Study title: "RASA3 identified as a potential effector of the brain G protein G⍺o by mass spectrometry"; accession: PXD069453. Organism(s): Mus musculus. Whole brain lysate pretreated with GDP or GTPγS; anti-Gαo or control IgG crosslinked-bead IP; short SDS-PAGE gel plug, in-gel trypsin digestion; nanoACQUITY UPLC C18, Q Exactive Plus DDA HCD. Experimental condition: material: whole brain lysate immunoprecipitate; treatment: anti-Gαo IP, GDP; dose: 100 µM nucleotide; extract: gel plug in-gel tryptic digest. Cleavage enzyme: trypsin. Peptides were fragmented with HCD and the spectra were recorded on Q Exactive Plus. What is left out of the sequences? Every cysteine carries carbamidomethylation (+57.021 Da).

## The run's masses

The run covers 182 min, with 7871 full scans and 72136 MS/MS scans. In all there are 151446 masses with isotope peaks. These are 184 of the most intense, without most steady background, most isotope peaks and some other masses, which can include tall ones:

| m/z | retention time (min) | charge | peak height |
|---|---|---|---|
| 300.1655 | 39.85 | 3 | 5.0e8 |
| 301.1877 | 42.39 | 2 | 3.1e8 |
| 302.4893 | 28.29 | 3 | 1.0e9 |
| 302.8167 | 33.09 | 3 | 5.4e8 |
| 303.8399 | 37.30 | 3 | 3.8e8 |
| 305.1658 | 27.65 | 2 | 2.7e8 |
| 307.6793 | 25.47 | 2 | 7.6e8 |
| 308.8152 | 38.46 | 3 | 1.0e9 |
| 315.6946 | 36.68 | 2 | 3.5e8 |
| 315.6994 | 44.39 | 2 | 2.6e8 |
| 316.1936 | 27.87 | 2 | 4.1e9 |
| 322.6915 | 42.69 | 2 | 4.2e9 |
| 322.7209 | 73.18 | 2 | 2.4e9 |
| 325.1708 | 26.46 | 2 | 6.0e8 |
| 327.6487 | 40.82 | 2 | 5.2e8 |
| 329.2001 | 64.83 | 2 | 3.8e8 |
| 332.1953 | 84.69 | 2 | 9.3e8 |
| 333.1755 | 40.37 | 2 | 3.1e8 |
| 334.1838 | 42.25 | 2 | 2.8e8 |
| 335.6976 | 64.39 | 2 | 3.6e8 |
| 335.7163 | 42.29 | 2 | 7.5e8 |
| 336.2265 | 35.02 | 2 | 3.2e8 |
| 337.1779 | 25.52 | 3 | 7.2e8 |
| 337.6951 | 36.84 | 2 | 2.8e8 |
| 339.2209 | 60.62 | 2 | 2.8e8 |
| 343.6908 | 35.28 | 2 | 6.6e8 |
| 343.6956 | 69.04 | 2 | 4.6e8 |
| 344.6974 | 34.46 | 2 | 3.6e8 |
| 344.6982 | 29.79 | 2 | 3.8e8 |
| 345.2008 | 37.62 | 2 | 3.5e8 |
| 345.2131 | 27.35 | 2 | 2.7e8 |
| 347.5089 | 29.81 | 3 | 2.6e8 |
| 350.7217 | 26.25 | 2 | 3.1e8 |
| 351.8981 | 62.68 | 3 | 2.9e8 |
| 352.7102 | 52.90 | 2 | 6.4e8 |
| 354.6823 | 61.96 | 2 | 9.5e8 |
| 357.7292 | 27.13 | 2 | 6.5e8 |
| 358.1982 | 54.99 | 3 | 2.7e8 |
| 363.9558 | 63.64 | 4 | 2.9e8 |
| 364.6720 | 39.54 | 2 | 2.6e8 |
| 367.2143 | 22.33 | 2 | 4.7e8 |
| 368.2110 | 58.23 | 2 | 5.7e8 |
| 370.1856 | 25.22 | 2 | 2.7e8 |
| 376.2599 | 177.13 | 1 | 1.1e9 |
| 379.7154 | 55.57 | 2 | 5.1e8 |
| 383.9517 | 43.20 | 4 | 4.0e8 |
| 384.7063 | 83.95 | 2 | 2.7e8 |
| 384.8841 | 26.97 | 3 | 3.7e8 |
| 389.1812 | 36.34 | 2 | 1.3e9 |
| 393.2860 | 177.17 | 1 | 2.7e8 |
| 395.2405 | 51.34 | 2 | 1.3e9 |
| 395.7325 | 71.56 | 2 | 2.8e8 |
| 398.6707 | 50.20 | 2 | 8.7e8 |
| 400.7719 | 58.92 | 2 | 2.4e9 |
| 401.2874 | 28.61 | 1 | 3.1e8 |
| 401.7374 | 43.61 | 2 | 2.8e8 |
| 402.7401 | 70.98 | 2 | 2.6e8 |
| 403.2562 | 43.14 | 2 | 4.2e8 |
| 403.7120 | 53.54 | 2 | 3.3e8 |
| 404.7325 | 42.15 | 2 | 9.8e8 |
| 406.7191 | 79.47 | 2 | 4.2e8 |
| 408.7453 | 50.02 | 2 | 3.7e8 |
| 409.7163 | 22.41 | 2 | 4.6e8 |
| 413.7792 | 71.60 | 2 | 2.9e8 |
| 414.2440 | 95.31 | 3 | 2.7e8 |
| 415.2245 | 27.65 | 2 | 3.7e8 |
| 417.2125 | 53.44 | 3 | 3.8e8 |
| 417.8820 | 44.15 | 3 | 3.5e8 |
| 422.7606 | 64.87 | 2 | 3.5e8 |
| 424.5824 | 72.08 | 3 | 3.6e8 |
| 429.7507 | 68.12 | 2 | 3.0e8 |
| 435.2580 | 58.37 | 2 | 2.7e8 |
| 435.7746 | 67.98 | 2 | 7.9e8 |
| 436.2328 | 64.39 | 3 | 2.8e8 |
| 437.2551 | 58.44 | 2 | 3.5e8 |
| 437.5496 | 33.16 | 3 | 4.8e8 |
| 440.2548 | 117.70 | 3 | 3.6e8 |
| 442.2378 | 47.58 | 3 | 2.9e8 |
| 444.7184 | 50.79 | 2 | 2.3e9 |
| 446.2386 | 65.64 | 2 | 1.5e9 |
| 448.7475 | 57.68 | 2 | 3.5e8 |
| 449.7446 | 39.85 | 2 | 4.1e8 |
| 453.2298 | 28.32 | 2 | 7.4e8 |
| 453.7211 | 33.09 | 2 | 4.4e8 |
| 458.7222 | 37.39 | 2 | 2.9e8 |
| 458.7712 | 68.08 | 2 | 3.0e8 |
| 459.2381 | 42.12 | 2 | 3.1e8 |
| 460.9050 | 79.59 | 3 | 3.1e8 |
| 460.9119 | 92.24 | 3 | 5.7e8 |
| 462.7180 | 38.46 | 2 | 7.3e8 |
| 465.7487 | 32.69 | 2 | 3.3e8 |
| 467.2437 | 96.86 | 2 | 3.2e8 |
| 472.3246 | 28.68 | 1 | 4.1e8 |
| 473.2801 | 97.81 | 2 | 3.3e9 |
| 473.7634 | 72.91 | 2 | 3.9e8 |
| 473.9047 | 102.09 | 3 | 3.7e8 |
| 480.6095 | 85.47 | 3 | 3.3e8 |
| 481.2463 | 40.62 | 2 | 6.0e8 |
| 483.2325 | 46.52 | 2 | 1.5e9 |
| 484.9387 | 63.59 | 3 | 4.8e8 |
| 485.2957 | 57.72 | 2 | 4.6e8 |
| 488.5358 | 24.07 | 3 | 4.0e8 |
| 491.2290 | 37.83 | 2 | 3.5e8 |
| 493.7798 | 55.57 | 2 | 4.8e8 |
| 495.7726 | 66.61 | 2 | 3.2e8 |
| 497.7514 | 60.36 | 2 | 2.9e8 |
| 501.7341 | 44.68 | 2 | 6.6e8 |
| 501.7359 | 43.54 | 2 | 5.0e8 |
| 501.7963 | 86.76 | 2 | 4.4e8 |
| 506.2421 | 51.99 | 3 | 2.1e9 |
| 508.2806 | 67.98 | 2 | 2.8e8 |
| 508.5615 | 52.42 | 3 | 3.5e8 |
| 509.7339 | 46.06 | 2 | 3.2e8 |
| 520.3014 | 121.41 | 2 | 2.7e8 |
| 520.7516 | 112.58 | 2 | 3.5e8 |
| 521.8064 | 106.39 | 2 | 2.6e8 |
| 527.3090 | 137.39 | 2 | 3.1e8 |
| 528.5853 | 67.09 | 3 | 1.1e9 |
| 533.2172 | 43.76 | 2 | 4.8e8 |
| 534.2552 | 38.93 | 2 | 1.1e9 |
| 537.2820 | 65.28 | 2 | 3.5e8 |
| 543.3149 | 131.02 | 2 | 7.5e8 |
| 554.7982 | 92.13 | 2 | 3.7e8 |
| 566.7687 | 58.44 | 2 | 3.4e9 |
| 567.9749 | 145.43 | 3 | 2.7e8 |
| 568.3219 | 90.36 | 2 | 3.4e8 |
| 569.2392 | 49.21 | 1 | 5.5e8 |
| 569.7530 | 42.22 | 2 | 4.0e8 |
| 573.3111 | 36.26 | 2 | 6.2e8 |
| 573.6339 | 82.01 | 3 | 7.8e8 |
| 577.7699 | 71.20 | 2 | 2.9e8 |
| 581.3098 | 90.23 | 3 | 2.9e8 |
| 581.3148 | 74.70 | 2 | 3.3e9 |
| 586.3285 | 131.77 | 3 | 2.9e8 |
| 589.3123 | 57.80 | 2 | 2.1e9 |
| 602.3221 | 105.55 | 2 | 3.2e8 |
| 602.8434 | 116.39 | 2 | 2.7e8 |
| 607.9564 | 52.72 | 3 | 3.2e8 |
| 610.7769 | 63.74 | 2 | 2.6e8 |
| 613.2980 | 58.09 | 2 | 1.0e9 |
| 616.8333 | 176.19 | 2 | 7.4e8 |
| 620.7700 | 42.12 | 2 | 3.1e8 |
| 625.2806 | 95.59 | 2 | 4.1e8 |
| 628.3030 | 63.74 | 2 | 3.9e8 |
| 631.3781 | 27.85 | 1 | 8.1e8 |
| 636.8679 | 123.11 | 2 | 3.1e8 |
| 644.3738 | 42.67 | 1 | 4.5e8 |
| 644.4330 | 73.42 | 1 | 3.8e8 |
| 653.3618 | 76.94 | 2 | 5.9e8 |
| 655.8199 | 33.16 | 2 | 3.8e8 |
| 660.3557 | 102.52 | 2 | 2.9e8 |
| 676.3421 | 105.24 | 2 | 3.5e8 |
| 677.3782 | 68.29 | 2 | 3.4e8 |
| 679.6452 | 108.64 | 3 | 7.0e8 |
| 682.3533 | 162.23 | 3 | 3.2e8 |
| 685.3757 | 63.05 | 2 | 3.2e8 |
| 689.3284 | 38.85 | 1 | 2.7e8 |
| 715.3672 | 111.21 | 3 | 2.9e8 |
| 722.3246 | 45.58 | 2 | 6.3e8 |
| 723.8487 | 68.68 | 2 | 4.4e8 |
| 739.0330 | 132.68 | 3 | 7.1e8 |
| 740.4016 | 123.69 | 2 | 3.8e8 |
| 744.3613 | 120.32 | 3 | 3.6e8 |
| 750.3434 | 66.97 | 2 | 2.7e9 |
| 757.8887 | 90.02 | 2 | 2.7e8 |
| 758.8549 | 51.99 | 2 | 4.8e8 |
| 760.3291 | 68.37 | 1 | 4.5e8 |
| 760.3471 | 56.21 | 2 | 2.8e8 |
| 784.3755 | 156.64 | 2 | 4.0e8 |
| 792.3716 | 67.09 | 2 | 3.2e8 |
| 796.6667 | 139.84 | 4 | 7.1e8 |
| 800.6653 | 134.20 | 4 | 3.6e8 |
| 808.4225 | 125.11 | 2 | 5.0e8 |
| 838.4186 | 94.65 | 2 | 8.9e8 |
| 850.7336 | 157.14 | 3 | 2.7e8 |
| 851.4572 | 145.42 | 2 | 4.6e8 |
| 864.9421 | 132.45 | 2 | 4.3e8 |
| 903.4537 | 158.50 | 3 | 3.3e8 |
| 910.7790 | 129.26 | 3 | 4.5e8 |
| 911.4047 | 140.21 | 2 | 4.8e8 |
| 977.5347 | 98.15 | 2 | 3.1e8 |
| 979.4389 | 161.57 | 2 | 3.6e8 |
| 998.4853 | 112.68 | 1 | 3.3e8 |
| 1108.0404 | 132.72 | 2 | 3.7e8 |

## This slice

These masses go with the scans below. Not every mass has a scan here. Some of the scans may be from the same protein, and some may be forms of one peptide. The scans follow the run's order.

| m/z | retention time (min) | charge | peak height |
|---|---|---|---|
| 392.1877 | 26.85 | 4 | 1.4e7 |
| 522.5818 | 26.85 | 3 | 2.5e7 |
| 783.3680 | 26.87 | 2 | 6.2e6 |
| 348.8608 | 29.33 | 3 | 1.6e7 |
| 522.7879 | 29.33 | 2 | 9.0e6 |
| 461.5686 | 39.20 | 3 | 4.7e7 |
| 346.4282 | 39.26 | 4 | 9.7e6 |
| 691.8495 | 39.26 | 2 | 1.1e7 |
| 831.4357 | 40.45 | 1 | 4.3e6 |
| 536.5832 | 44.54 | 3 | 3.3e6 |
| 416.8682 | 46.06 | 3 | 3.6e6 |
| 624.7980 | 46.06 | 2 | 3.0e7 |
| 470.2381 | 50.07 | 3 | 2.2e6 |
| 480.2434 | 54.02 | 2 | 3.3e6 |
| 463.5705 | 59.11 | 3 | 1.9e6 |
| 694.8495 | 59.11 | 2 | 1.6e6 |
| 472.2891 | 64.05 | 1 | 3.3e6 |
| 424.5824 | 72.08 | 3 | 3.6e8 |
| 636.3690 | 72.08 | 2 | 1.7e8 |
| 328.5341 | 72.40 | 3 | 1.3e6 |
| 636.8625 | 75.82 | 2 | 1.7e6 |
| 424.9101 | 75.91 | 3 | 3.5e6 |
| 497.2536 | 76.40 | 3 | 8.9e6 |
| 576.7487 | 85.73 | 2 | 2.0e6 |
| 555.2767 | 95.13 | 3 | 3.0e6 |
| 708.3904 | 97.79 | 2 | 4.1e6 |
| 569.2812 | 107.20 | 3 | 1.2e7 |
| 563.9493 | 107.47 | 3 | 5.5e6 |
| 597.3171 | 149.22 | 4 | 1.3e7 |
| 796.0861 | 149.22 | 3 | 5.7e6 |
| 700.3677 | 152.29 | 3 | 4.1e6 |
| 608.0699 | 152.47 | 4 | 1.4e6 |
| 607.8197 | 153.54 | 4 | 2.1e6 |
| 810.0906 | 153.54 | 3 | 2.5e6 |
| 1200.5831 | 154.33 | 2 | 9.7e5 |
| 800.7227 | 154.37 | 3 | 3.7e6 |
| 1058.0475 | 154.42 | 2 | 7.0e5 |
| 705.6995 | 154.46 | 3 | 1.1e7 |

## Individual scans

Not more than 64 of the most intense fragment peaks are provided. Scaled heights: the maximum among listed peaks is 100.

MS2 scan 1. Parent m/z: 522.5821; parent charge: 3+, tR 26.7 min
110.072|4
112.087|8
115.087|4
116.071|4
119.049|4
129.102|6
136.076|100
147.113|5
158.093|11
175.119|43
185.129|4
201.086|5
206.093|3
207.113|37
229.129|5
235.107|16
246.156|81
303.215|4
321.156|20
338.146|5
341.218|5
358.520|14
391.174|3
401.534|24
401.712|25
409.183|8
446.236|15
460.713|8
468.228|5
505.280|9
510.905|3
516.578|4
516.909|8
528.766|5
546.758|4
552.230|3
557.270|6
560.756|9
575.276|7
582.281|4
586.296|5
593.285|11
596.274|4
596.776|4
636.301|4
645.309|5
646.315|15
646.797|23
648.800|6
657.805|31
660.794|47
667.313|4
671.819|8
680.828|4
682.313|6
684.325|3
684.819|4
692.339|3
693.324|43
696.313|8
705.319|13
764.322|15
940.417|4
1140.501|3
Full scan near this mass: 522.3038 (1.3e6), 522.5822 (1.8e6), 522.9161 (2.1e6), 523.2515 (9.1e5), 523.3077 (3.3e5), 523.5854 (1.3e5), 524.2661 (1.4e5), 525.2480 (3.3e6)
Identified fragments: 175.119 y1 +R | 246.156 y2 +A | 446.236 y4 +AE | 575.276 y5 +E | 646.315 y6 +A | 401.712 y7(2+) +R | 401.534 y10(3+) +ERD | 468.228 y12(3+) +AE | 235.107 b2 +YA | 764.322 b6 | 460.713 b7(2+) +R | 560.756 b9(2+) +AE | 596.274 b10(2+) +A | 660.794 b11(2+) +E | 696.313 b12(2+) +A | 158.093 y1-17 | 229.129 y2-17 | 557.270 y5-18 | 528.766 y9-17(2+) | 593.285 y10-17(2+) | 657.805 y11-17(2+) | 693.324 y12-17(2+) | 207.113 a2 | 516.578 precursor-18(3+) | 516.909 precursor-17(3+) | 201.086 internal AE | 112.087 immonium R-17 | 136.076 immonium Y | 596.776 b10(2+) isotope
Top hit: YAEERDRAEAEAR
Certainty: secure

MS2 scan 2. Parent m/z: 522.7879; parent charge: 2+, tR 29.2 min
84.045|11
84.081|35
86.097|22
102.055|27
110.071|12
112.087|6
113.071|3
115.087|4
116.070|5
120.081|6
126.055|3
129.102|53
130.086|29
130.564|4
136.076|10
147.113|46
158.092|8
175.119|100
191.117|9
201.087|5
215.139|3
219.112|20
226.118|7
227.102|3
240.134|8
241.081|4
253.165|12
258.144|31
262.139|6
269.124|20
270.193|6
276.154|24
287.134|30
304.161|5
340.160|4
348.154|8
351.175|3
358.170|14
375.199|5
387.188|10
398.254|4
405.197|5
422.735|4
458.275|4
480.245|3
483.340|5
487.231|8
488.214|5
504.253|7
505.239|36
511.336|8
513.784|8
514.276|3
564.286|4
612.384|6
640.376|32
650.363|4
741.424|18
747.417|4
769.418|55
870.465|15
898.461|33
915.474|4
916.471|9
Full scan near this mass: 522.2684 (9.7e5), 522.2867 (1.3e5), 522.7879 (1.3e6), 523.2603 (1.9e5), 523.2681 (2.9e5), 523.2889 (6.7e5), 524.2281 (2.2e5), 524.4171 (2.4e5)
Identified fragments: 147.113 y1 +K | 276.154 y2 +E | 405.197 y3 +E | 270.193 b2 +IR | 398.254 b3 +Q | 511.336 b4 +L | 640.376 b5 +E | 769.418 b6 +E | 898.461 b7 +E | 129.102 y1-18 | 130.086 y1-17 | 258.144 y2-18 | 387.188 y3-18 | 253.165 b2-17 | 483.340 a4 | 612.384 a5 | 741.424 a6 | 870.465 a7 | 513.784 precursor-18(2+) | 514.276 precursor-17(2+) | 84.045 immonium E-18 | 84.081 immonium K-17 | 86.097 immonium L/I | 102.055 immonium E | 112.087 immonium R-17
Top hit: IRQLEEEK
Certainty: secure

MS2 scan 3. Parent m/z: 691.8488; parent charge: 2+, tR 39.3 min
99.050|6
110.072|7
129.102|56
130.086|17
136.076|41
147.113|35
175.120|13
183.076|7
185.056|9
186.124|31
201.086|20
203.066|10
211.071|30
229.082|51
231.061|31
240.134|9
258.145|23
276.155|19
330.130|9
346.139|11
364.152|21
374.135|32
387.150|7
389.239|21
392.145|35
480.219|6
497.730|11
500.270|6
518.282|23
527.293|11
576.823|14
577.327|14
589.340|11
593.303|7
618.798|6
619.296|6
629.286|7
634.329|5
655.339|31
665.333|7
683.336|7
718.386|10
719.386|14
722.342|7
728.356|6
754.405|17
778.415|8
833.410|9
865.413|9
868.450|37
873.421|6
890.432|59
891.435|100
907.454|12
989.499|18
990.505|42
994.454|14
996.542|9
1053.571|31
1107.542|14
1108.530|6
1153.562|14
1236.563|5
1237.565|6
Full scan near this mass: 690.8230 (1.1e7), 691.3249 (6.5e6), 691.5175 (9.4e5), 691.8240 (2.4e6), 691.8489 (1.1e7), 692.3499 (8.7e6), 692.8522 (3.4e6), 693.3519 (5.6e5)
Identified fragments: 147.113 y1 +K | 276.155 y2 +E | 389.239 y3 +L | 518.282 y4 +E | 655.339 y5 +H | 754.405 y6 +V | 868.450 y7 +N | 996.542 y8 +K | 1053.571 y9 +G | 527.293 y9(2+) | 576.823 y10(2+) +V | 634.329 y11(2+) +D | 231.061 b2 +DD | 330.130 b3 +V | 387.150 b4 +G | 629.286 b6 +KN | 728.356 b7 +V | 865.413 b8 +H | 994.454 b9 +E | 497.730 b9(2+) | 1107.542 b10 +L | 1236.563 b11 +E | 618.798 b11(2+) | 129.102 y1-18 | 130.086 y1-17 | 258.145 y2-18 | 500.270 y4-18 | 203.066 a2 | 683.336 precursor-17(2+) | 480.219 internal NVHE | 110.072 immonium H | 577.327 y10(2+) isotope | 619.296 b11(2+) isotope | 1237.565 b11 isotope
Top hit: DDVGKNVHELEK
Certainty: secure

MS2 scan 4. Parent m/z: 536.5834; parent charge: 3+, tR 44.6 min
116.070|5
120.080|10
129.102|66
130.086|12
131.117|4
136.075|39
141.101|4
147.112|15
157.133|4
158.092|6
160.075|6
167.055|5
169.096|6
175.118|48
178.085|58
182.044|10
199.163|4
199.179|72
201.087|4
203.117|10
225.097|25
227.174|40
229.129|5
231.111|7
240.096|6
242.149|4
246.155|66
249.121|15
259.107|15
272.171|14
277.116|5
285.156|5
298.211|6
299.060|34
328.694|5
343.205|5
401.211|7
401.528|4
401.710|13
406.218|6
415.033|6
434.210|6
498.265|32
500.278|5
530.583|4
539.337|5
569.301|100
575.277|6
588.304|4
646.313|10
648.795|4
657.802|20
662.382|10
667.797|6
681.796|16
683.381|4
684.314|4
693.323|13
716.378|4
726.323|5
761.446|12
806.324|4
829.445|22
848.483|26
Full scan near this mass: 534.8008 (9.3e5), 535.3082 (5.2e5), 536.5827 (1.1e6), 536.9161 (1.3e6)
Compared with scan 1, the neutral mass is about 42.00 Da heavier. Shared peaks include scan 1's y1, y2, y5, y6 and y7(2+). Moved by the same mass, divided by the ion's charge: that scan's b2 to 277.116, b6 to 806.324, b11(2+) to 681.796.
Identified fragments: 175.118 y1 +R | 246.155 y2 +A | 575.277 y5 +EAE | 646.313 y6 +A | 401.710 y7(2+) +R | 277.116 b2 +(+42.01)-YA | 806.324 b6 | 681.796 b11(2+) | 158.092 y1-17 | 229.129 y2-17 | 657.802 y11-17(2+) | 693.323 y12-17(2+) | 259.107 b2-18 | 178.085 a1 | 249.121 a2 | 530.583 precursor-18(3+) | 136.075 immonium Y
Top hit: (+42.01)-YAEERDRAEAEAR
Certainty: probable

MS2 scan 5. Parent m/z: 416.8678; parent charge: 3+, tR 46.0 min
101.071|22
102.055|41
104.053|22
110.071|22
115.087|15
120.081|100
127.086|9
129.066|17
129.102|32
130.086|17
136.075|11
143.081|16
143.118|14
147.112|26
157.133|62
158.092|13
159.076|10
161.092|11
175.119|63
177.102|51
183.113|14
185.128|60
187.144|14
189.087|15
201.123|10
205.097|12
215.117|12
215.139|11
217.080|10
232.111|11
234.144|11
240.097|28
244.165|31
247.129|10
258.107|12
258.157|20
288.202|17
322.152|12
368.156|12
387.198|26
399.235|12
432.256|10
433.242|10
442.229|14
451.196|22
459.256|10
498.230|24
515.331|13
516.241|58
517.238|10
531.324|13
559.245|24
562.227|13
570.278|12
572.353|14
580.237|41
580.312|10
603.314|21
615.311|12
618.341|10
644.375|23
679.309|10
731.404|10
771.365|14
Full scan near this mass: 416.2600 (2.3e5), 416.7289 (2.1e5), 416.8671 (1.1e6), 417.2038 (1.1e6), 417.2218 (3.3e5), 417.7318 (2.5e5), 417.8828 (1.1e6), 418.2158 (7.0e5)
Identified fragments: 175.119 y1 +R | 322.152 y2 +M(+15.99) | 451.196 y3 +E | 580.237 y4 +E | 679.309 y5 +V | 185.128 b2 +AL | 442.229 b4 +EQ | 158.092 y1-17 | 258.157 y2-64 | 387.198 y3-64 | 516.241 y4-64 | 562.227 y4-18 | 615.311 y5-64 | 157.133 a2 | 101.071 immonium Q | 102.055 immonium E | 104.053 immonium M
Top hit: ALEQQVEEM(+15.99)R
Certainty: secure

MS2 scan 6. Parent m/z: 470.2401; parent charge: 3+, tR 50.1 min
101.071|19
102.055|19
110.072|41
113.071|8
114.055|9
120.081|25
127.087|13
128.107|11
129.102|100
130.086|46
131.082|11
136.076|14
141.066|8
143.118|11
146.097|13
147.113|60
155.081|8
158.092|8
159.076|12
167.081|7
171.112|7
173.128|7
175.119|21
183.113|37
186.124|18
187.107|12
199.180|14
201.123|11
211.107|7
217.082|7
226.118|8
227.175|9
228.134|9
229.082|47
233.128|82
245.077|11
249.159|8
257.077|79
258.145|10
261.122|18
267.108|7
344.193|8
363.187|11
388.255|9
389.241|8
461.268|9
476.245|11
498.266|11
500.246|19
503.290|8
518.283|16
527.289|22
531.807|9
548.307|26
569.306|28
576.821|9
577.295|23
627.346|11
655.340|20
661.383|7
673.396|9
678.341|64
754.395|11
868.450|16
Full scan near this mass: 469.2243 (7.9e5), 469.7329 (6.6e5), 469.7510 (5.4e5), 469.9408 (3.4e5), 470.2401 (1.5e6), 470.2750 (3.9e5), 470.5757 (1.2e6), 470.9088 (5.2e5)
Relative to scan 3, this peptide measures about 26.02 Da heavier. The peaks in common include that scan's y1, y3, y4, y5, y7, y9(2+) and y10(2+). Moved by the same mass: that scan's b2 to 257.077.
Identified fragments: 147.113 y1 +K | 389.241 y3 +LE | 518.283 y4 +E | 655.340 y5 +H | 868.450 y7 +NV | 527.289 y9(2+) +GK | 576.821 y10(2+) +V | 257.077 b2 +(+26.02)-DD | 129.102 y1-18 | 130.086 y1-17 | 258.145 y2-18 | 114.055 a1 | 229.082 a2 | 102.055 immonium E | 110.072 immonium H
Top hit: (+26.02)-DDVGKNVHELEK
Certainty: favoured

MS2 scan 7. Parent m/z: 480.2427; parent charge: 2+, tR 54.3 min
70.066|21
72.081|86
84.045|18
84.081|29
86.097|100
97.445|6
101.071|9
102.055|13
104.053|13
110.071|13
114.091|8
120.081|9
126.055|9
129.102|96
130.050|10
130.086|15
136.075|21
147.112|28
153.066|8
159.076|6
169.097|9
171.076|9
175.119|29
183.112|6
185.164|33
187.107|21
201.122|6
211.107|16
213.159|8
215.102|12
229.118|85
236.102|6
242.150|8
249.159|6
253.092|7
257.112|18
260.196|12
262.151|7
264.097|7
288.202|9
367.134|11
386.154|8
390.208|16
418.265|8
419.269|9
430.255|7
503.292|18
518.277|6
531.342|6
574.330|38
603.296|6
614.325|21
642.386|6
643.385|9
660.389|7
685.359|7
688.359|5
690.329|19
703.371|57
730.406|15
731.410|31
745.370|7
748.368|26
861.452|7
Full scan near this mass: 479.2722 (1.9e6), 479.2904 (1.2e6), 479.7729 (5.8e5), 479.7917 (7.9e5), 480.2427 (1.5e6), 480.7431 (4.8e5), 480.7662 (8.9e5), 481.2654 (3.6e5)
Identified fragments: 175.119 y1 +R | 390.208 y3 +SQ | 503.292 y4 +L | 574.330 y5 +A | 703.371 y6 +E | 257.112 b2 +(+42.01)-DV | 386.154 b3 +E | 685.359 y6-18 | 130.050 a1 | 229.118 a2 | 72.081 immonium V | 84.045 immonium E-18 | 86.097 immonium L/I | 101.071 immonium Q | 102.055 immonium E
Top hit: (+42.01)-DVEALSQR
Certainty: favoured

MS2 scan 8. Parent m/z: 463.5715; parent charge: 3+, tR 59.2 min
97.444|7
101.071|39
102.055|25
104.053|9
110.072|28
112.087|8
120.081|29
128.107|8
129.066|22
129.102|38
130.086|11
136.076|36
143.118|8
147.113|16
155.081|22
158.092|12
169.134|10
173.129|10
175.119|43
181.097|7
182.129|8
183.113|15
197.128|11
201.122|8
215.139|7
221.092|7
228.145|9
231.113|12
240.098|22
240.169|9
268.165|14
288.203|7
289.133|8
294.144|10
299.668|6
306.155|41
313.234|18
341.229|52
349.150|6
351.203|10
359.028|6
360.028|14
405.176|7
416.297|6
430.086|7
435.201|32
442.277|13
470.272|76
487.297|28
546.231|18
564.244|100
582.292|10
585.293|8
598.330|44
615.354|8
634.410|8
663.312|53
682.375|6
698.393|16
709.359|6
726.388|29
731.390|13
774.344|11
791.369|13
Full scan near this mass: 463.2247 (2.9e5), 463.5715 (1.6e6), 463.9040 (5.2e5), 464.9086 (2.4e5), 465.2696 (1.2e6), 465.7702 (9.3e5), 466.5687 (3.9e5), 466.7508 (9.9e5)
Identified fragments: 175.119 y1 +R | 306.155 y2 +M | 435.201 y3 +E | 564.244 y4 +E | 663.312 y5 +V | 791.369 y6 +Q | 228.145 b2 +RA | 341.229 b3 +L | 470.272 b4 +E | 598.330 b5 +Q | 299.668 b5(2+) | 726.388 b6 +Q | 158.092 y1-17 | 289.133 y2-17 | 546.231 y4-18 | 774.344 y6-17 | 709.359 b6-17 | 313.234 a3 | 442.277 a4 | 698.393 a6 | 101.071 immonium Q | 102.055 immonium E | 104.053 immonium M | 112.087 immonium R-17
Top hit: RALEQQVEEMR
Certainty: secure

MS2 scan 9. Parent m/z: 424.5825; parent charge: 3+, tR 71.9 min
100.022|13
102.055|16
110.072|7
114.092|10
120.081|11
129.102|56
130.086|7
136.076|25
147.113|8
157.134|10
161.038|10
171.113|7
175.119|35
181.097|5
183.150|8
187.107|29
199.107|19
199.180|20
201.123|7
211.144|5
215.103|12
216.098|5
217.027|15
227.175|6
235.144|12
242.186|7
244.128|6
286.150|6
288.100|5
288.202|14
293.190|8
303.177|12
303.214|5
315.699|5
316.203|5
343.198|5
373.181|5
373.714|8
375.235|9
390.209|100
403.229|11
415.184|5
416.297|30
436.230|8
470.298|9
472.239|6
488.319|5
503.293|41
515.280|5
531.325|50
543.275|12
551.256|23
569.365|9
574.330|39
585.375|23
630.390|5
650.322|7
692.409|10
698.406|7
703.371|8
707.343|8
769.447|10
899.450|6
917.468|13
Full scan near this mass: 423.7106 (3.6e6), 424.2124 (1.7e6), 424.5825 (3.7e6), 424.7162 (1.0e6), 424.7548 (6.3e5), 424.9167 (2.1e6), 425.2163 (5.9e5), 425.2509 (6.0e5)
Identified fragments: 175.119 y1 +R | 303.177 y2 +Q | 390.209 y3 +S | 503.293 y4 +L | 574.330 y5 +A | 703.371 y6 +E | 917.468 y8 +DV | 227.175 b2 +LL | 470.298 b4 +KD | 569.365 b5 +V | 698.406 b6 +E | 769.447 b7 +A | 286.150 y2-17 | 373.181 y3-17 | 899.450 y8-18 | 199.180 a2 | 343.198 internal KDV | 415.184 internal DVEA | 472.239 internal KDVE | 102.055 immonium E
Top hit: LLKDVEALSQR
Certainty: secure

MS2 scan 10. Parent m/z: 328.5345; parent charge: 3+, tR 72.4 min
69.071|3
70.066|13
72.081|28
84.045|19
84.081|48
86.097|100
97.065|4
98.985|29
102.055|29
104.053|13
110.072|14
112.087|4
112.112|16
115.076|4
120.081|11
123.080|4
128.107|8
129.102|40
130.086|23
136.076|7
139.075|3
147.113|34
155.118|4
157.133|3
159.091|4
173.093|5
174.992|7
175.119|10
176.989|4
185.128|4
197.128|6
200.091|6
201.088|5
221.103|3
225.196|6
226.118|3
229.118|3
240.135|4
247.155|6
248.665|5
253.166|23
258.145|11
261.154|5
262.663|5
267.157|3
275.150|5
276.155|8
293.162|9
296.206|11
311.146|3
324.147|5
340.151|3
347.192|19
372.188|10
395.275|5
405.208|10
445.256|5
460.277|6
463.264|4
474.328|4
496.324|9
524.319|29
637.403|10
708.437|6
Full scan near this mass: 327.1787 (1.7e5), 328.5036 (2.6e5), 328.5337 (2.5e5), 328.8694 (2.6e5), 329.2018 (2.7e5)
Identified fragments: 147.113 y1 +K | 276.155 y2 +E | 347.192 y3 +A | 460.277 y4 +L | 296.206 b2 +(+26.02)-LR | 395.275 b3 +V | 524.319 b4 +E | 262.663 b4(2+) | 637.403 b5 +L | 708.437 b6 +A | 129.102 y1-18 | 130.086 y1-17 | 258.145 y2-18 | 112.112 a1 | 496.324 a4 | 157.133 internal LA-28 | 173.093 internal AE-28 | 185.128 internal LA | 201.088 internal AE | 229.118 internal VE | 72.081 immonium V | 84.045 immonium E-18 | 84.081 immonium K-17 | 86.097 immonium L/I | 102.055 immonium E | 112.087 immonium R-17
Top hit: (+26.02)-LRVELAEK
Certainty: favoured

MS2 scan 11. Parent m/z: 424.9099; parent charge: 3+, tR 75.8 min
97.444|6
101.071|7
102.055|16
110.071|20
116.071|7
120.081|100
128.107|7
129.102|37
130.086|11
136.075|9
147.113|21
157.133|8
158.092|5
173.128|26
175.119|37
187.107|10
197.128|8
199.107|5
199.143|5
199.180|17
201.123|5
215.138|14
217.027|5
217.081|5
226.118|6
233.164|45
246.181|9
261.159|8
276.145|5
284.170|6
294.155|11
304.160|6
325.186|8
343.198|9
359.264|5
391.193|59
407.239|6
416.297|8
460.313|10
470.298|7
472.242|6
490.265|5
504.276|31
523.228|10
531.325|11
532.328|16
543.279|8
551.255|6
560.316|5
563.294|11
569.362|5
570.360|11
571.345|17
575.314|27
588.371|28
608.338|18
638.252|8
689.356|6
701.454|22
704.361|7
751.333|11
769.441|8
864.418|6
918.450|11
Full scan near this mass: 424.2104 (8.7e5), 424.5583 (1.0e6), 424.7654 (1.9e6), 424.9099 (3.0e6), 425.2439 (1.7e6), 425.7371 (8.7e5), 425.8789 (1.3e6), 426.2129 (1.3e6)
Relative to scan 9, this peptide measures about 0.98 Da heavier. Shared peaks include that scan's b4, b5, b7 and y1. Shifted by that mass: that scan's y2 to 304.160, y3 to 391.193, y4 to 504.276, y5 to 575.314, y6 to 704.361.
Identified fragments: 175.119 y1 +R | 304.160 y2 +Q(+0.98) | 391.193 y3 +S | 504.276 y4 +L | 575.314 y5 +A | 704.361 y6 +E | 918.450 y8 +DV | 470.298 b4 | 569.362 b5 +V | 769.441 b7 +EA | 158.092 y1-17 | 199.180 a2 | 343.198 internal KDV | 472.242 internal KDVE | 102.055 immonium E
Top hit: LLKDVEALSQ(+0.98)R
Certainty: secure

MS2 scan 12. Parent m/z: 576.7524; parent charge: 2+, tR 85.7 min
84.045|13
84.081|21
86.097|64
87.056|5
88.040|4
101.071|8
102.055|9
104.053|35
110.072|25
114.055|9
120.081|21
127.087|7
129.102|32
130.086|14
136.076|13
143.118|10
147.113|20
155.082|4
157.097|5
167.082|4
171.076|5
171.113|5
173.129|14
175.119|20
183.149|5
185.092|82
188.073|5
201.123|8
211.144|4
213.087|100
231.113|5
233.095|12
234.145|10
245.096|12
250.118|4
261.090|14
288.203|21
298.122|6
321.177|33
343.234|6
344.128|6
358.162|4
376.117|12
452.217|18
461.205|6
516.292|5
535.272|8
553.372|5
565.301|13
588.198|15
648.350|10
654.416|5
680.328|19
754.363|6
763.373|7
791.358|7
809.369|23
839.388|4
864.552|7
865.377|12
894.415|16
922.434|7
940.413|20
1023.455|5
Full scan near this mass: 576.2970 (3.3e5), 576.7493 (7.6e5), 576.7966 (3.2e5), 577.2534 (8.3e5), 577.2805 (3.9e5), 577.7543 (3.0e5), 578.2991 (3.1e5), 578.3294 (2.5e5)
Identified fragments: 147.113 y1 +K | 234.145 y2 +S | 321.177 y3 +S | 452.217 y4 +M | 565.301 y5 +L | 680.328 y6 +D | 809.369 y7 +E | 940.413 y8 +M | 213.087 b2 +(+26.02)-AD | 344.128 b3 +M | 588.198 b5 +ED | 129.102 y1-18 | 130.086 y1-17 | 791.358 y7-18 | 185.092 a2 | 233.095 internal ME-28 | 261.090 internal ME | 358.162 internal EDL | 376.117 internal DME | 84.045 immonium E-18 | 84.081 immonium K-17 | 86.097 immonium L/I | 88.040 immonium D | 102.055 immonium E | 104.053 immonium M
Top hit: (+26.02)-ADMEDLMSSK
Certainty: probable

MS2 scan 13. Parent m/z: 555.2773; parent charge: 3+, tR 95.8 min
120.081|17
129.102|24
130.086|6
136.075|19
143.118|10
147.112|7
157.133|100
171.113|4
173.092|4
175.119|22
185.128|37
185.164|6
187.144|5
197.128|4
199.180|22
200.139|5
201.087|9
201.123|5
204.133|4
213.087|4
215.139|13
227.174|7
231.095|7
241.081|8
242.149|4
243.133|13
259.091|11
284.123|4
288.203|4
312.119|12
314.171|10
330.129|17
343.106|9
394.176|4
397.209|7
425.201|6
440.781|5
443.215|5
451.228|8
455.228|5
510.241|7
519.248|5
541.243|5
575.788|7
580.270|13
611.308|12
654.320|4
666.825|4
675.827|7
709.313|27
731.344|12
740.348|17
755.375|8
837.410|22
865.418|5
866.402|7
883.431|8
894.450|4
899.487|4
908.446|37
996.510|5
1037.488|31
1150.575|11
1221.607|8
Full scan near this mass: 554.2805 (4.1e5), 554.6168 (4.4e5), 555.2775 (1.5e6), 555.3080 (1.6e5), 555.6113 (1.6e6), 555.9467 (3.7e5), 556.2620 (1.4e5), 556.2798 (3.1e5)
Identified fragments: 175.119 y1 +R | 451.228 y3 +FE | 580.270 y4 +E | 709.313 y5 +E | 837.410 y6 +K | 908.446 y7 +A | 1037.488 y8 +E | 519.248 y8(2+) | 1150.575 y9 +L | 575.788 y9(2+) | 1221.607 y10 +A | 611.308 y10(2+) | 675.827 y11(2+) +E | 740.348 y12(2+) +E | 185.128 b2 +AL | 314.171 b3 +E | 443.215 b4 +E | 510.241 y8-18(2+) | 666.825 y11-18(2+) | 731.344 y12-18(2+) | 425.201 b4-18 | 157.133 a2 | 173.092 internal EA-28 | 200.139 internal AK | 201.087 internal EA | 215.139 internal LE-28 | 231.095 internal EE-28 | 241.081 internal EE-18 | 243.133 internal LE | 259.091 internal EE | 312.119 internal EEA-18 | 330.129 internal EEA | 120.081 immonium F
Top hit: ALEEALEAKEEFER
Certainty: secure

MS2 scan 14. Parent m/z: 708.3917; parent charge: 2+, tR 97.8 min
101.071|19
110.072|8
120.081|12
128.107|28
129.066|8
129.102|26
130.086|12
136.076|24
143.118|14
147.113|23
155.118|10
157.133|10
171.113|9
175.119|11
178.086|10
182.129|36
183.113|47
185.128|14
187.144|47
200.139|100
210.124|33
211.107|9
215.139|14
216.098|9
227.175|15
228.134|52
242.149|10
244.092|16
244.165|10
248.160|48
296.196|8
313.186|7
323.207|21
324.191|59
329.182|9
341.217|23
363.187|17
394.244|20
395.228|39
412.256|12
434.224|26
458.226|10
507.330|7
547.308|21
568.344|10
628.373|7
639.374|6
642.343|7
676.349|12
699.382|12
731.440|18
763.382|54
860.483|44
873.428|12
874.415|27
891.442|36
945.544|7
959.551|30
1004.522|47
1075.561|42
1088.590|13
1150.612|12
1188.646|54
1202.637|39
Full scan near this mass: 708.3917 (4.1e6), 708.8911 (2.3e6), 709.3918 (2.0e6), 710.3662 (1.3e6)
Identified fragments: 147.113 y1 +K | 248.160 y2 +T | 363.187 y3 +D | 434.224 y4 +A | 547.308 y5 +L | 676.349 y6 +Q(+0.98) | 763.382 y7 +S | 891.442 y8 +Q | 1004.522 y9 +L | 1075.561 y10 +A | 1188.646 y11 +L | 228.134 b2 +QV | 341.217 b3 +L | 412.256 b4 +A | 129.102 y1-18 | 130.086 y1-17 | 873.428 y8-18 | 874.415 y8-17 | 210.124 b2-18 | 211.107 b2-17 | 323.207 b3-18 | 324.191 b3-17 | 394.244 b4-18 | 395.228 b4-17 | 507.330 b5-18 | 1150.612 b11-18 | 101.071 a1 | 200.139 a2 | 699.382 precursor-18(2+) | 157.133 internal LA-28 | 185.128 internal LA | 216.098 internal QS | 242.149 internal LQ | 313.186 internal ALQ | 329.182 internal LQS | 458.226 internal LQSQ(+0.98)
Top hit: QVLALQSQ(+0.98)LADTK
Certainty: secure

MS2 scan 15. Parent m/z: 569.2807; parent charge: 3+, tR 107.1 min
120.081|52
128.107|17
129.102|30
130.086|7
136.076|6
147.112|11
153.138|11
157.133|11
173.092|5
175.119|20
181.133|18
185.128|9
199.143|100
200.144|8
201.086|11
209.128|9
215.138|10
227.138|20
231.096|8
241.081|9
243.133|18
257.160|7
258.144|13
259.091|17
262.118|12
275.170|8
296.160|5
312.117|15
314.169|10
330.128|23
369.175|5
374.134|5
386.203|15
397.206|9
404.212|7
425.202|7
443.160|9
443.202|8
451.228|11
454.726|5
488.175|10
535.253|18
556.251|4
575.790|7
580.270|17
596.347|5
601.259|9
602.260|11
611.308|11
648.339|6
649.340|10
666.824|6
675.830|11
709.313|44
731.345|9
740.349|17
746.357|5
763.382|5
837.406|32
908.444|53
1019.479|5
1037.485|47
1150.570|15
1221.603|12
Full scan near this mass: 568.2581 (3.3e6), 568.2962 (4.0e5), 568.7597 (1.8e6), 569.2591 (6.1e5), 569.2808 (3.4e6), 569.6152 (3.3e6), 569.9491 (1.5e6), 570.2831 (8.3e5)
Relative to scan 13, the neutral mass is about 42.01 Da heavier. Recurring here: scan 13's y7, y8, y9, y9(2+), y10, y10(2+), y11(2+) and y12(2+). Shifted by that mass: that scan's b2 to 227.138.
Identified fragments: 175.119 y1 +R | 451.228 y3 +FE | 580.270 y4 +E | 709.313 y5 +E | 837.406 y6 +K | 908.444 y7 +A | 454.726 y7(2+) | 1037.485 y8 +E | 1150.570 y9 +L | 575.790 y9(2+) | 1221.603 y10 +A | 611.308 y10(2+) | 675.830 y11(2+) +E | 740.349 y12(2+) +E | 227.138 b2 +(+42.01)-AL | 1019.479 y8-18 | 666.824 y11-18(2+) | 731.345 y12-18(2+) | 209.128 b2-18 | 199.143 a2 | 157.133 internal AL-28 | 173.092 internal EA-28 | 185.128 internal AL | 201.086 internal EA | 215.138 internal LE-28 | 231.096 internal EE-28 | 241.081 internal EE-18 | 243.133 internal LE | 258.144 internal KE | 259.091 internal EE | 296.160 internal EAL-18 | 312.117 internal EEA-18 | 314.169 internal EAL | 330.128 internal EEA | 120.081 immonium F
Top hit: (+42.01)-ALEEALEAKEEFER
Certainty: favoured

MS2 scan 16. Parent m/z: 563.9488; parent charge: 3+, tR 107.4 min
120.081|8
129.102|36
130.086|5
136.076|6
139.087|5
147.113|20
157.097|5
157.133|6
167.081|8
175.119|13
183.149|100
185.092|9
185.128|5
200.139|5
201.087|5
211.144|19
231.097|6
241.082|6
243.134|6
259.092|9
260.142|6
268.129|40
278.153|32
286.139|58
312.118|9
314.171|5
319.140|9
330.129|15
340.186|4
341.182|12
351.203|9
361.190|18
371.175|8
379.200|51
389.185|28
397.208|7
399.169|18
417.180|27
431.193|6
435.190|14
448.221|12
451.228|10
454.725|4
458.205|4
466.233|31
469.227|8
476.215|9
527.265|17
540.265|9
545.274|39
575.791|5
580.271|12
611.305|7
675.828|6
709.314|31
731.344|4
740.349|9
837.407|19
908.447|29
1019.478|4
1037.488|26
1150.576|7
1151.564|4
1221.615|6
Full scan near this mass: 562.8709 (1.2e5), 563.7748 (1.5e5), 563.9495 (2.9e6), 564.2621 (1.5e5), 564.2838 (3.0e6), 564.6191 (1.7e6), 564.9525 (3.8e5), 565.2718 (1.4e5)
Compared with scan 13, this peptide measures about 26.01 Da heavier. The peaks in common include that scan's y7, y8, y9, y9(2+), y10, y10(2+), y11(2+) and y12(2+). Moved by the same mass: scan 13's b2 to 211.144, b3 to 340.186, b4 to 469.227.
Identified fragments: 175.119 y1 +R | 451.228 y3 +FE | 580.271 y4 +E | 709.314 y5 +E | 837.407 y6 +K | 908.447 y7 +A | 454.725 y7(2+) | 1037.488 y8 +E | 1150.576 y9 +L | 575.791 y9(2+) | 1221.615 y10 +A | 611.305 y10(2+) | 675.828 y11(2+) +E | 740.349 y12(2+) +E | 211.144 b2 +(+26.02)-AL | 340.186 b3 +E | 469.227 b4 +E | 540.265 b5 +A | 1019.478 y8-18 | 731.344 y12-18(2+) | 183.149 a2 | 312.118 internal EEA-18 | 314.171 internal EAL | 330.129 internal EEA | 120.081 immonium F
Top hit: (+26.02)-ALEEALEAKEEFER
Certainty: favoured

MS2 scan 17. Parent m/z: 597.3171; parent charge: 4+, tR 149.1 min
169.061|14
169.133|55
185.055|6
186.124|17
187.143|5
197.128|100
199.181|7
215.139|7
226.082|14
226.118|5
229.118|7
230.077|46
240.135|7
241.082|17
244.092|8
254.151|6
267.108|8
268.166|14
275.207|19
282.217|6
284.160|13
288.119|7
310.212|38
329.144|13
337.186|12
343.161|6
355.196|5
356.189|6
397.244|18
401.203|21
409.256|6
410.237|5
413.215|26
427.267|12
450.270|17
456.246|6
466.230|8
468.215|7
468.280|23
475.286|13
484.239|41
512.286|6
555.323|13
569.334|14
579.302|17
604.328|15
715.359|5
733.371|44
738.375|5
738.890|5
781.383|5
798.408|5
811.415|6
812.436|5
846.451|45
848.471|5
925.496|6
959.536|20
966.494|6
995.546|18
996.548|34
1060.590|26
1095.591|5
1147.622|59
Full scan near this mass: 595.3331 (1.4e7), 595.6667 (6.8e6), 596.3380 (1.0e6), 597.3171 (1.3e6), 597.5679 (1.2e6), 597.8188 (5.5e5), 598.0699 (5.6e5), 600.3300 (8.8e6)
Identified fragments: 275.207 y2 +KK | 475.286 y4 +AE | 604.328 y5 +E | 733.371 y6 +E | 846.451 y7 +L | 959.536 y8 +L | 1060.590 y9 +T | 1147.622 y10 +S | 738.375 y13(2+) +DNV | 427.267 b4 | 555.323 b5 +Q | 798.408 b7 +NE | 456.246 b8(2+) +L | 715.359 y6-18 | 169.061 b2-17 | 409.256 b4-18 | 410.237 b4-17 | 781.383 b7-17 | 329.144 internal DNV | 343.161 internal LDN | 356.189 internal LQN
Top hit: ANKLQNELDNVSTLLEEAEKK
Certainty: secure

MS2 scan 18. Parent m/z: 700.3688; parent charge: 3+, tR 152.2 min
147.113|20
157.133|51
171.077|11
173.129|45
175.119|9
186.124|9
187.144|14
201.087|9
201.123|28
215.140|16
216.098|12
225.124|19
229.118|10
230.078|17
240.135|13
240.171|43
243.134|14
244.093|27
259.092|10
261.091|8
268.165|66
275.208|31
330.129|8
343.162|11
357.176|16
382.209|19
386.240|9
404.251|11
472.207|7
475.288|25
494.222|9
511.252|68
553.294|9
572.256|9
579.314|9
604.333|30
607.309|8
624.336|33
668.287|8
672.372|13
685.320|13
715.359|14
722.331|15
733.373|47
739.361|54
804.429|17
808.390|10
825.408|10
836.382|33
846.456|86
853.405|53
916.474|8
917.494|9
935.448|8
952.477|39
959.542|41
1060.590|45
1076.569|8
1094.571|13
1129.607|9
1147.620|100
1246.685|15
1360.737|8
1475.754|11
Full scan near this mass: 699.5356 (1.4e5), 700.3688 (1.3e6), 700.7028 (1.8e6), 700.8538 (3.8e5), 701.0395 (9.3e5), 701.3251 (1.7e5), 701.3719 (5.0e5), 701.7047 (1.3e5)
Compared with scan 17, the neutral mass is about 287.15 Da lighter. Recurring here: that scan's y2, y4, y5, y6, y7, y8, y9 and y10. Shifted by that mass: that scan's b5 to 268.165 (b2 here), b7 to 511.252 (b4 here).
Identified fragments: 147.113 y1 +K | 275.208 y2 +K | 404.251 y3 +E | 475.288 y4 +A | 604.333 y5 +E | 733.373 y6 +E | 846.456 y7 +L | 959.542 y8 +L | 1060.590 y9 +T | 1147.620 y10 +S | 1246.685 y11 +V | 1360.737 y12 +N | 1475.754 y13 +D | 916.474 y16(2+) +NEL | 268.165 b2 +(+26.02)-LQ | 382.209 b3 +N | 511.252 b4 +E | 624.336 b5 +L | 739.361 b6 +D | 853.405 b7 +N | 952.477 b8 +V | 386.240 y3-18 | 715.359 y6-18 | 1129.607 y10-18 | 494.222 b4-17 | 607.309 b5-17 | 722.331 b6-17 | 836.382 b7-17 | 935.448 b8-17 | 240.171 a2 | 825.408 a7 | 187.144 internal TL-28 | 201.087 internal EA | 201.123 internal LD-28 | 215.140 internal TL | 216.098 internal NE-28 | 225.124 internal EL-18 | 229.118 internal LD | 230.078 internal DN | 243.134 internal EL | 244.093 internal NE | 259.092 internal EE | 330.129 internal EEA | 343.162 internal LDN | 357.176 internal NEL | 472.207 internal NELD
Top hit: (+26.02)-LQNELDNVSTLLEEAEKK
Certainty: probable

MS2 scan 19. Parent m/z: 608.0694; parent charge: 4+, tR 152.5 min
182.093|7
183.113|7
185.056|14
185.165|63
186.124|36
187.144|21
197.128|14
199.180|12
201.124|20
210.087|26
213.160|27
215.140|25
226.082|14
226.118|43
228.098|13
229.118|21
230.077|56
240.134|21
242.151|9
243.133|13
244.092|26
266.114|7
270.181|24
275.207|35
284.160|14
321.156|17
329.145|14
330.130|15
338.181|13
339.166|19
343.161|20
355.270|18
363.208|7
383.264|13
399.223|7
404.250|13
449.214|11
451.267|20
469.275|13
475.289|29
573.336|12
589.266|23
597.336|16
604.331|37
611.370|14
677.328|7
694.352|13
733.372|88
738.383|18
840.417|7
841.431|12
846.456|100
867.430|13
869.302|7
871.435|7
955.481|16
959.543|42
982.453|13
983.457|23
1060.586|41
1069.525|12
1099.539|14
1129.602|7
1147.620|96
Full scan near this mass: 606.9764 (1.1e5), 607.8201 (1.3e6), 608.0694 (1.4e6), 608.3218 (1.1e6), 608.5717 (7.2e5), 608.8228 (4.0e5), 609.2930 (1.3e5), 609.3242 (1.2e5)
Compared with scan 17, the neutral mass is about 43.01 Da heavier. Shared peaks include scan 17's y4, y5, y6, y7, y8, y9, y10 and y13(2+).
Identified fragments: 275.207 y2 +KK | 404.250 y3 +E | 475.289 y4 +A | 604.331 y5 +E | 733.372 y6 +E | 846.456 y7 +L | 959.543 y8 +L | 1060.586 y9 +T | 1147.620 y10 +S | 738.383 y13(2+) +DNV | 1069.525 b9 | 1129.602 y10-18 | 329.145 internal DNV | 330.130 internal EEA | 343.161 internal LDN
Top hit: (+43.01)-ANKLQNELDNVSTLLEEAEKK
Certainty: uncertain
Competing matches: ANK(+43.01)LQNELDNVSTLLEEAEKK, outside chance
Too few site-determining ions to place the modification firmly.

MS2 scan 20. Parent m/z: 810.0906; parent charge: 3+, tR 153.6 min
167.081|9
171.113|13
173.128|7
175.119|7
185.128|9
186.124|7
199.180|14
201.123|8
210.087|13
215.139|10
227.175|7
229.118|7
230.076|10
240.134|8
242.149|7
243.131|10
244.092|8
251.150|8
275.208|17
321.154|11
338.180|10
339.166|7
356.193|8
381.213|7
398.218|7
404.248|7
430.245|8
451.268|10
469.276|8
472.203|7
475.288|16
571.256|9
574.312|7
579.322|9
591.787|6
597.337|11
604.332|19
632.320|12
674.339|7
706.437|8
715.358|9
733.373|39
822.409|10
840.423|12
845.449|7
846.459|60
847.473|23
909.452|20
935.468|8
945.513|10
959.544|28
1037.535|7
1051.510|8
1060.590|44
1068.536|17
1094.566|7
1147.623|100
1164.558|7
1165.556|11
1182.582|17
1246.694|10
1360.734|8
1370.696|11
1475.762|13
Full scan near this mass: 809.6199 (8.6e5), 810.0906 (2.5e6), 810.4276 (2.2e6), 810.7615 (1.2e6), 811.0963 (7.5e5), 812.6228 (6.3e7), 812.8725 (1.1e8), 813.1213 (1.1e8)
Relative to scan 17, this peptide measures about 42.01 Da heavier. Recurring here: scan 17's y2, y4, y5, y6, y7, y8, y9 and y10. Shifted by that mass: that scan's b4 to 469.276, b5 to 597.337, b7 to 840.423.
Identified fragments: 275.208 y2 +KK | 404.248 y3 +E | 475.288 y4 +A | 604.332 y5 +E | 733.373 y6 +E | 846.459 y7 +L | 959.544 y8 +L | 1060.590 y9 +T | 1147.623 y10 +S | 574.312 y10(2+) | 1246.694 y11 +V | 1360.734 y12 +N | 1475.762 y13 +D | 356.193 b3 +(+42.01)-ANK | 469.276 b4 +L | 597.337 b5 +Q | 840.423 b7 +NE | 1068.536 b9 +LD | 1182.582 b10 +N | 591.787 b10(2+) | 715.358 y6-18 | 210.087 b2-18 | 338.180 b3-18 | 339.166 b3-17 | 451.268 b4-18 | 579.322 b5-18 | 822.409 b7-18 | 1051.510 b9-17 | 1164.558 b10-18 | 1165.556 b10-17 | 632.320 b11-18(2+) | 199.180 internal LL-28 | 201.123 internal LD-28 | 215.139 internal TL | 227.175 internal LL | 229.118 internal LD | 230.076 internal DN | 242.149 internal LQ | 244.092 internal NE | 472.203 internal NELD
Top hit: (+42.01)-ANKLQNELDNVSTLLEEAEKK
Certainty: probable

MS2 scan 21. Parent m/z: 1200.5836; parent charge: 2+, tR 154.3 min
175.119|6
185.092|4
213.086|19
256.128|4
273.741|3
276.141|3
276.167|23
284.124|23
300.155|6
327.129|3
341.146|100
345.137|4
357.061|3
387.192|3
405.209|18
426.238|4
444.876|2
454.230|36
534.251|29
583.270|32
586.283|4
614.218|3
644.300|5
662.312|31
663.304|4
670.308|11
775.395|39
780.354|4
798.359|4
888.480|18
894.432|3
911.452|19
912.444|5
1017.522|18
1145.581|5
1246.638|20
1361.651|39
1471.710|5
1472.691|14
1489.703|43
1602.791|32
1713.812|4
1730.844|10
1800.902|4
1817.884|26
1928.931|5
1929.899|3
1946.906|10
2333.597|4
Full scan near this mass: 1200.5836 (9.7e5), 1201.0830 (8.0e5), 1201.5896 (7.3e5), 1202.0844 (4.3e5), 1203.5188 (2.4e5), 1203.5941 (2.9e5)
Identified fragments: 175.119 y1 +R | 276.167 y2 +T | 405.209 y3 +E | 534.251 y4 +E | 662.312 y5 +Q | 775.395 y6 +L | 888.480 y7 +L | 1017.522 y8 +E | 1145.581 y9 +Q | 1246.638 y10 +T | 1361.651 y11 +D | 1489.703 y12 +Q | 1602.791 y13 +L | 1730.844 y14 +Q | 1817.884 y15 +S | 1946.906 y16 +E | 213.086 b2 +(+26.02)-DA | 284.124 b3 +A | 341.146 b4 +G | 454.230 b5 +L | 583.270 b6 +E | 670.308 b7 +S | 798.359 b8 +Q | 911.452 b9 +L | 644.300 y5-18 | 1471.710 y12-18 | 1472.691 y12-17 | 1713.812 y14-17 | 1928.931 y16-18 | 1929.899 y16-17 | 780.354 b8-18 | 894.432 b9-17 | 185.092 a2 | 256.128 a3 | 426.238 a5 | 300.155 internal GLE
Top hit: (+26.02)-DAAGLESQLQDTQELLQEETR
Certainty: probable

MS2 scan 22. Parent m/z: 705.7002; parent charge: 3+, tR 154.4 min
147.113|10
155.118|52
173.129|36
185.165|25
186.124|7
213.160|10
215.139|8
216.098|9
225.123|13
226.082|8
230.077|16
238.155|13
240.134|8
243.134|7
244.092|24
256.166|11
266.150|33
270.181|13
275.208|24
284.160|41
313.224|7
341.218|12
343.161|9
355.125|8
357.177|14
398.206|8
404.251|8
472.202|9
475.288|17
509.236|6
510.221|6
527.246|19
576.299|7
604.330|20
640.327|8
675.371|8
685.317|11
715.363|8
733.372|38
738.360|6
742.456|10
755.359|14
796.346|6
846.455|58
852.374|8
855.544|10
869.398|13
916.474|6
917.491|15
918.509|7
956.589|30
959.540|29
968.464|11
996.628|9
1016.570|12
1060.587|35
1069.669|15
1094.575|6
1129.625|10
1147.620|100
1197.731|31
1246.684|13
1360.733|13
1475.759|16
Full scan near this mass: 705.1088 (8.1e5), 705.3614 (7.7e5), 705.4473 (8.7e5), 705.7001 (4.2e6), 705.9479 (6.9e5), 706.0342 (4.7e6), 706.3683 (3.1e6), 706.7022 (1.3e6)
Compared with scan 20, the neutral mass is about 313.17 Da lighter. The peaks in common include scan 20's y6, y7, y8, y9, y10, y11, y12 and y13. Moved by the same mass: that scan's b5 to 284.160 (b2 here), b7 to 527.246 (b4 here), b9 to 755.359 (b6 here), b10 to 869.398 (b7 here).
Identified fragments: 147.113 y1 +K | 275.208 y2 +K | 404.251 y3 +E | 475.288 y4 +A | 604.330 y5 +E | 733.372 y6 +E | 846.455 y7 +L | 959.540 y8 +L | 1060.587 y9 +T | 1147.620 y10 +S | 1246.684 y11 +V | 1360.733 y12 +N | 1475.759 y13 +D | 916.474 y16(2+) +NEL | 284.160 b2 +(+42.01)-LQ | 398.206 b3 +N | 527.246 b4 +E | 640.327 b5 +L | 755.359 b6 +D | 869.398 b7 +N | 968.464 b8 +V | 715.363 y6-18 | 266.150 b2-18 | 509.236 b4-18 | 510.221 b4-17 | 852.374 b7-17 | 256.166 a2 | 215.139 internal TL | 216.098 internal NE-28 | 225.123 internal EL-18 | 226.082 internal NE-18 | 230.077 internal DN | 243.134 internal EL | 244.092 internal NE | 343.161 internal LDN | 357.177 internal NEL | 472.202 internal NELD
Top hit: (+42.01)-LQNELDNVSTLLEEAEKK
Certainty: favoured

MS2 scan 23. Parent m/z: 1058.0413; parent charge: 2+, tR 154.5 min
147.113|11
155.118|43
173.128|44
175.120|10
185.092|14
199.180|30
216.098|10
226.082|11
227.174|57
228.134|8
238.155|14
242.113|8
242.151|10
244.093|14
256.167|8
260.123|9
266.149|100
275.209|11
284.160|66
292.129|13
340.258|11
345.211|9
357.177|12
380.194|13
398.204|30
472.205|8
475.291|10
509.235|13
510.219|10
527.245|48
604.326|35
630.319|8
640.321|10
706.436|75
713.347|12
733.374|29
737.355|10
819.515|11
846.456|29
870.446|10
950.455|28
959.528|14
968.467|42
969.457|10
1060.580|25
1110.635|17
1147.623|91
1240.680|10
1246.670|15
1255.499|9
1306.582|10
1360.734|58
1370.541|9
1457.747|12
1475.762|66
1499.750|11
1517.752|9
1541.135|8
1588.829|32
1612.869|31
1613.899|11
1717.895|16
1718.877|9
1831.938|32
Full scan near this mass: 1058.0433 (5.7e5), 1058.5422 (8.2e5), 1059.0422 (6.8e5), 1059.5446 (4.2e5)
Compared with scan 20, this peptide measures about 313.18 Da lighter. Recurring here: that scan's y6, y7, y8, y9, y10, y11, y12 and y13. Shifted by that mass: scan 20's b5 to 284.160 (b2 here), b7 to 527.245 (b4 here).
Identified fragments: 147.113 y1 +K | 275.209 y2 +K | 475.291 y4 +AE | 604.326 y5 +E | 733.374 y6 +E | 846.456 y7 +L | 959.528 y8 +L | 1060.580 y9 +T | 1147.623 y10 +S | 1246.670 y11 +V | 1360.734 y12 +N | 1475.762 y13 +D | 1588.829 y14 +L | 1717.895 y15 +E | 1831.938 y16 +N | 284.160 b2 +(+42.01)-LQ | 398.204 b3 +N | 527.245 b4 +E | 640.321 b5 +L | 968.467 b8 +DNV | 1457.747 y13-18 | 266.149 b2-18 | 380.194 b3-18 | 509.235 b4-18 | 510.219 b4-17 | 737.355 b6-18 | 950.455 b8-18 | 256.167 a2 | 199.180 internal LL-28 | 216.098 internal NE-28 | 226.082 internal NE-18 | 227.174 internal LL | 244.093 internal NE | 357.177 internal NEL | 472.205 internal NELD
Top hit: (+42.01)-LQNELDNVSTLLEEAEKK
Certainty: uncertain

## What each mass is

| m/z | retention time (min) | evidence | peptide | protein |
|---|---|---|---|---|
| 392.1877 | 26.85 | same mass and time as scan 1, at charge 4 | YAEERDRAEAEAR | Myh10 (or a close relative) |
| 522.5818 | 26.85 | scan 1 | YAEERDRAEAEAR | Myh10 (or a close relative) |
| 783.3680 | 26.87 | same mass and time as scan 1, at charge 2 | YAEERDRAEAEAR | Myh10 (or a close relative) |
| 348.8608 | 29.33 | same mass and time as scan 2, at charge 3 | IRQLEEEK | Myh10 (or a close relative) |
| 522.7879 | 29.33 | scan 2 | IRQLEEEK | Myh10 (or a close relative) |
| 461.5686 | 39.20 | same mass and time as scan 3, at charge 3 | DDVGKNVHELEK | Myh10 (or a close relative) |
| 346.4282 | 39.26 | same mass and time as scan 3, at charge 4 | DDVGKNVHELEK | Myh10 (or a close relative) |
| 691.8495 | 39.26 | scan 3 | DDVGKNVHELEK | Myh10 (or a close relative) |
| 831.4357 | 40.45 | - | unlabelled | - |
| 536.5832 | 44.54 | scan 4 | (+42.01)-YAEERDRAEAEAR | Myh10 (or a close relative) |
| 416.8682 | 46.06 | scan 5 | ALEQQVEEM(+15.99)R | Myh10 |
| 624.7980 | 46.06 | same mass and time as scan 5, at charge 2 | ALEQQVEEM(+15.99)R | Myh10 |
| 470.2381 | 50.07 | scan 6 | (+26.02)-DDVGKNVHELEK (uncertain) | Myh10 (or a close relative), if the peptide is right |
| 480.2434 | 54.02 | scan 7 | (+42.01)-DVEALSQR (uncertain) | Myh10, if the peptide is right |
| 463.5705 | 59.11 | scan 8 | RALEQQVEEMR | Myh10 |
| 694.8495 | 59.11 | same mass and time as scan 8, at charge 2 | RALEQQVEEMR | Myh10 |
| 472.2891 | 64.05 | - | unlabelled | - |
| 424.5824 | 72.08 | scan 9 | LLKDVEALSQR | Myh10 |
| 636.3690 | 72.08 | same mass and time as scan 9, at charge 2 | LLKDVEALSQR | Myh10 |
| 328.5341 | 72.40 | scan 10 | (+26.02)-LRVELAEK (uncertain) | Myh10, if the peptide is right |
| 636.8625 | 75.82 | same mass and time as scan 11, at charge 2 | LLKDVEALSQ(+0.98)R | Myh10 |
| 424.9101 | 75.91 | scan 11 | LLKDVEALSQ(+0.98)R | Myh10 |
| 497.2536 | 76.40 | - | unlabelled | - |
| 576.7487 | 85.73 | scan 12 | (+26.02)-ADMEDLMSSK | Myh10 |
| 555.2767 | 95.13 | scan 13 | ALEEALEAKEEFER | Myh10 |
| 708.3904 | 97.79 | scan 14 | QVLALQSQ(+0.98)LADTK | Myh10 |
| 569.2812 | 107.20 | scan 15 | (+42.01)-ALEEALEAKEEFER (uncertain) | Myh10, if the peptide is right |
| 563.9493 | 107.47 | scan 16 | (+26.02)-ALEEALEAKEEFER (uncertain) | Myh10, if the peptide is right |
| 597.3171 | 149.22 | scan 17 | ANKLQNELDNVSTLLEEAEKK | Myh10 |
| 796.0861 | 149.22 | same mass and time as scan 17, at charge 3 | ANKLQNELDNVSTLLEEAEKK | Myh10 |
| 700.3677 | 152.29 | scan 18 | (+26.02)-LQNELDNVSTLLEEAEKK | Myh10 |
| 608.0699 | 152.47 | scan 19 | (+43.01)-ANKLQNELDNVSTLLEEAEKK (uncertain) | Myh10, if the peptide is right |
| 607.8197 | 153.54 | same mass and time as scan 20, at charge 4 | (+42.01)-ANKLQNELDNVSTLLEEAEKK | Myh10 |
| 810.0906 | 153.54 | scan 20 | (+42.01)-ANKLQNELDNVSTLLEEAEKK | Myh10 |
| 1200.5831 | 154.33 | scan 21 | (+26.02)-DAAGLESQLQDTQELLQEETR | Myh10 |
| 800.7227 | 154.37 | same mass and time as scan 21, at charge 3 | (+26.02)-DAAGLESQLQDTQELLQEETR | Myh10 |
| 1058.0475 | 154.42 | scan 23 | (+42.01)-LQNELDNVSTLLEEAEKK (uncertain) | Myh10, if the peptide is right |
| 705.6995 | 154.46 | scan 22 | (+42.01)-LQNELDNVSTLLEEAEKK (uncertain) | Myh10, if the peptide is right |

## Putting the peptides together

- Scans 1, 2, 3, 4, 5, 8, 9, 11, 12, 13, 14, 17, 18, 20 and 21: 12 peptides of Myosin-10 (Myh10, Q61879). These scans cover residues 1282-1302, 1309-1329, 1338-1345, 1365-1377, 1397-1407, 1467-1479, 1491-1504, 1511-1532 and 1535-1545 of its 1976 residues. 3 of the peptides could also come from a close relative. Scans 6, 7, 10, 15, 16, 19, 22 and 23 may belong here too.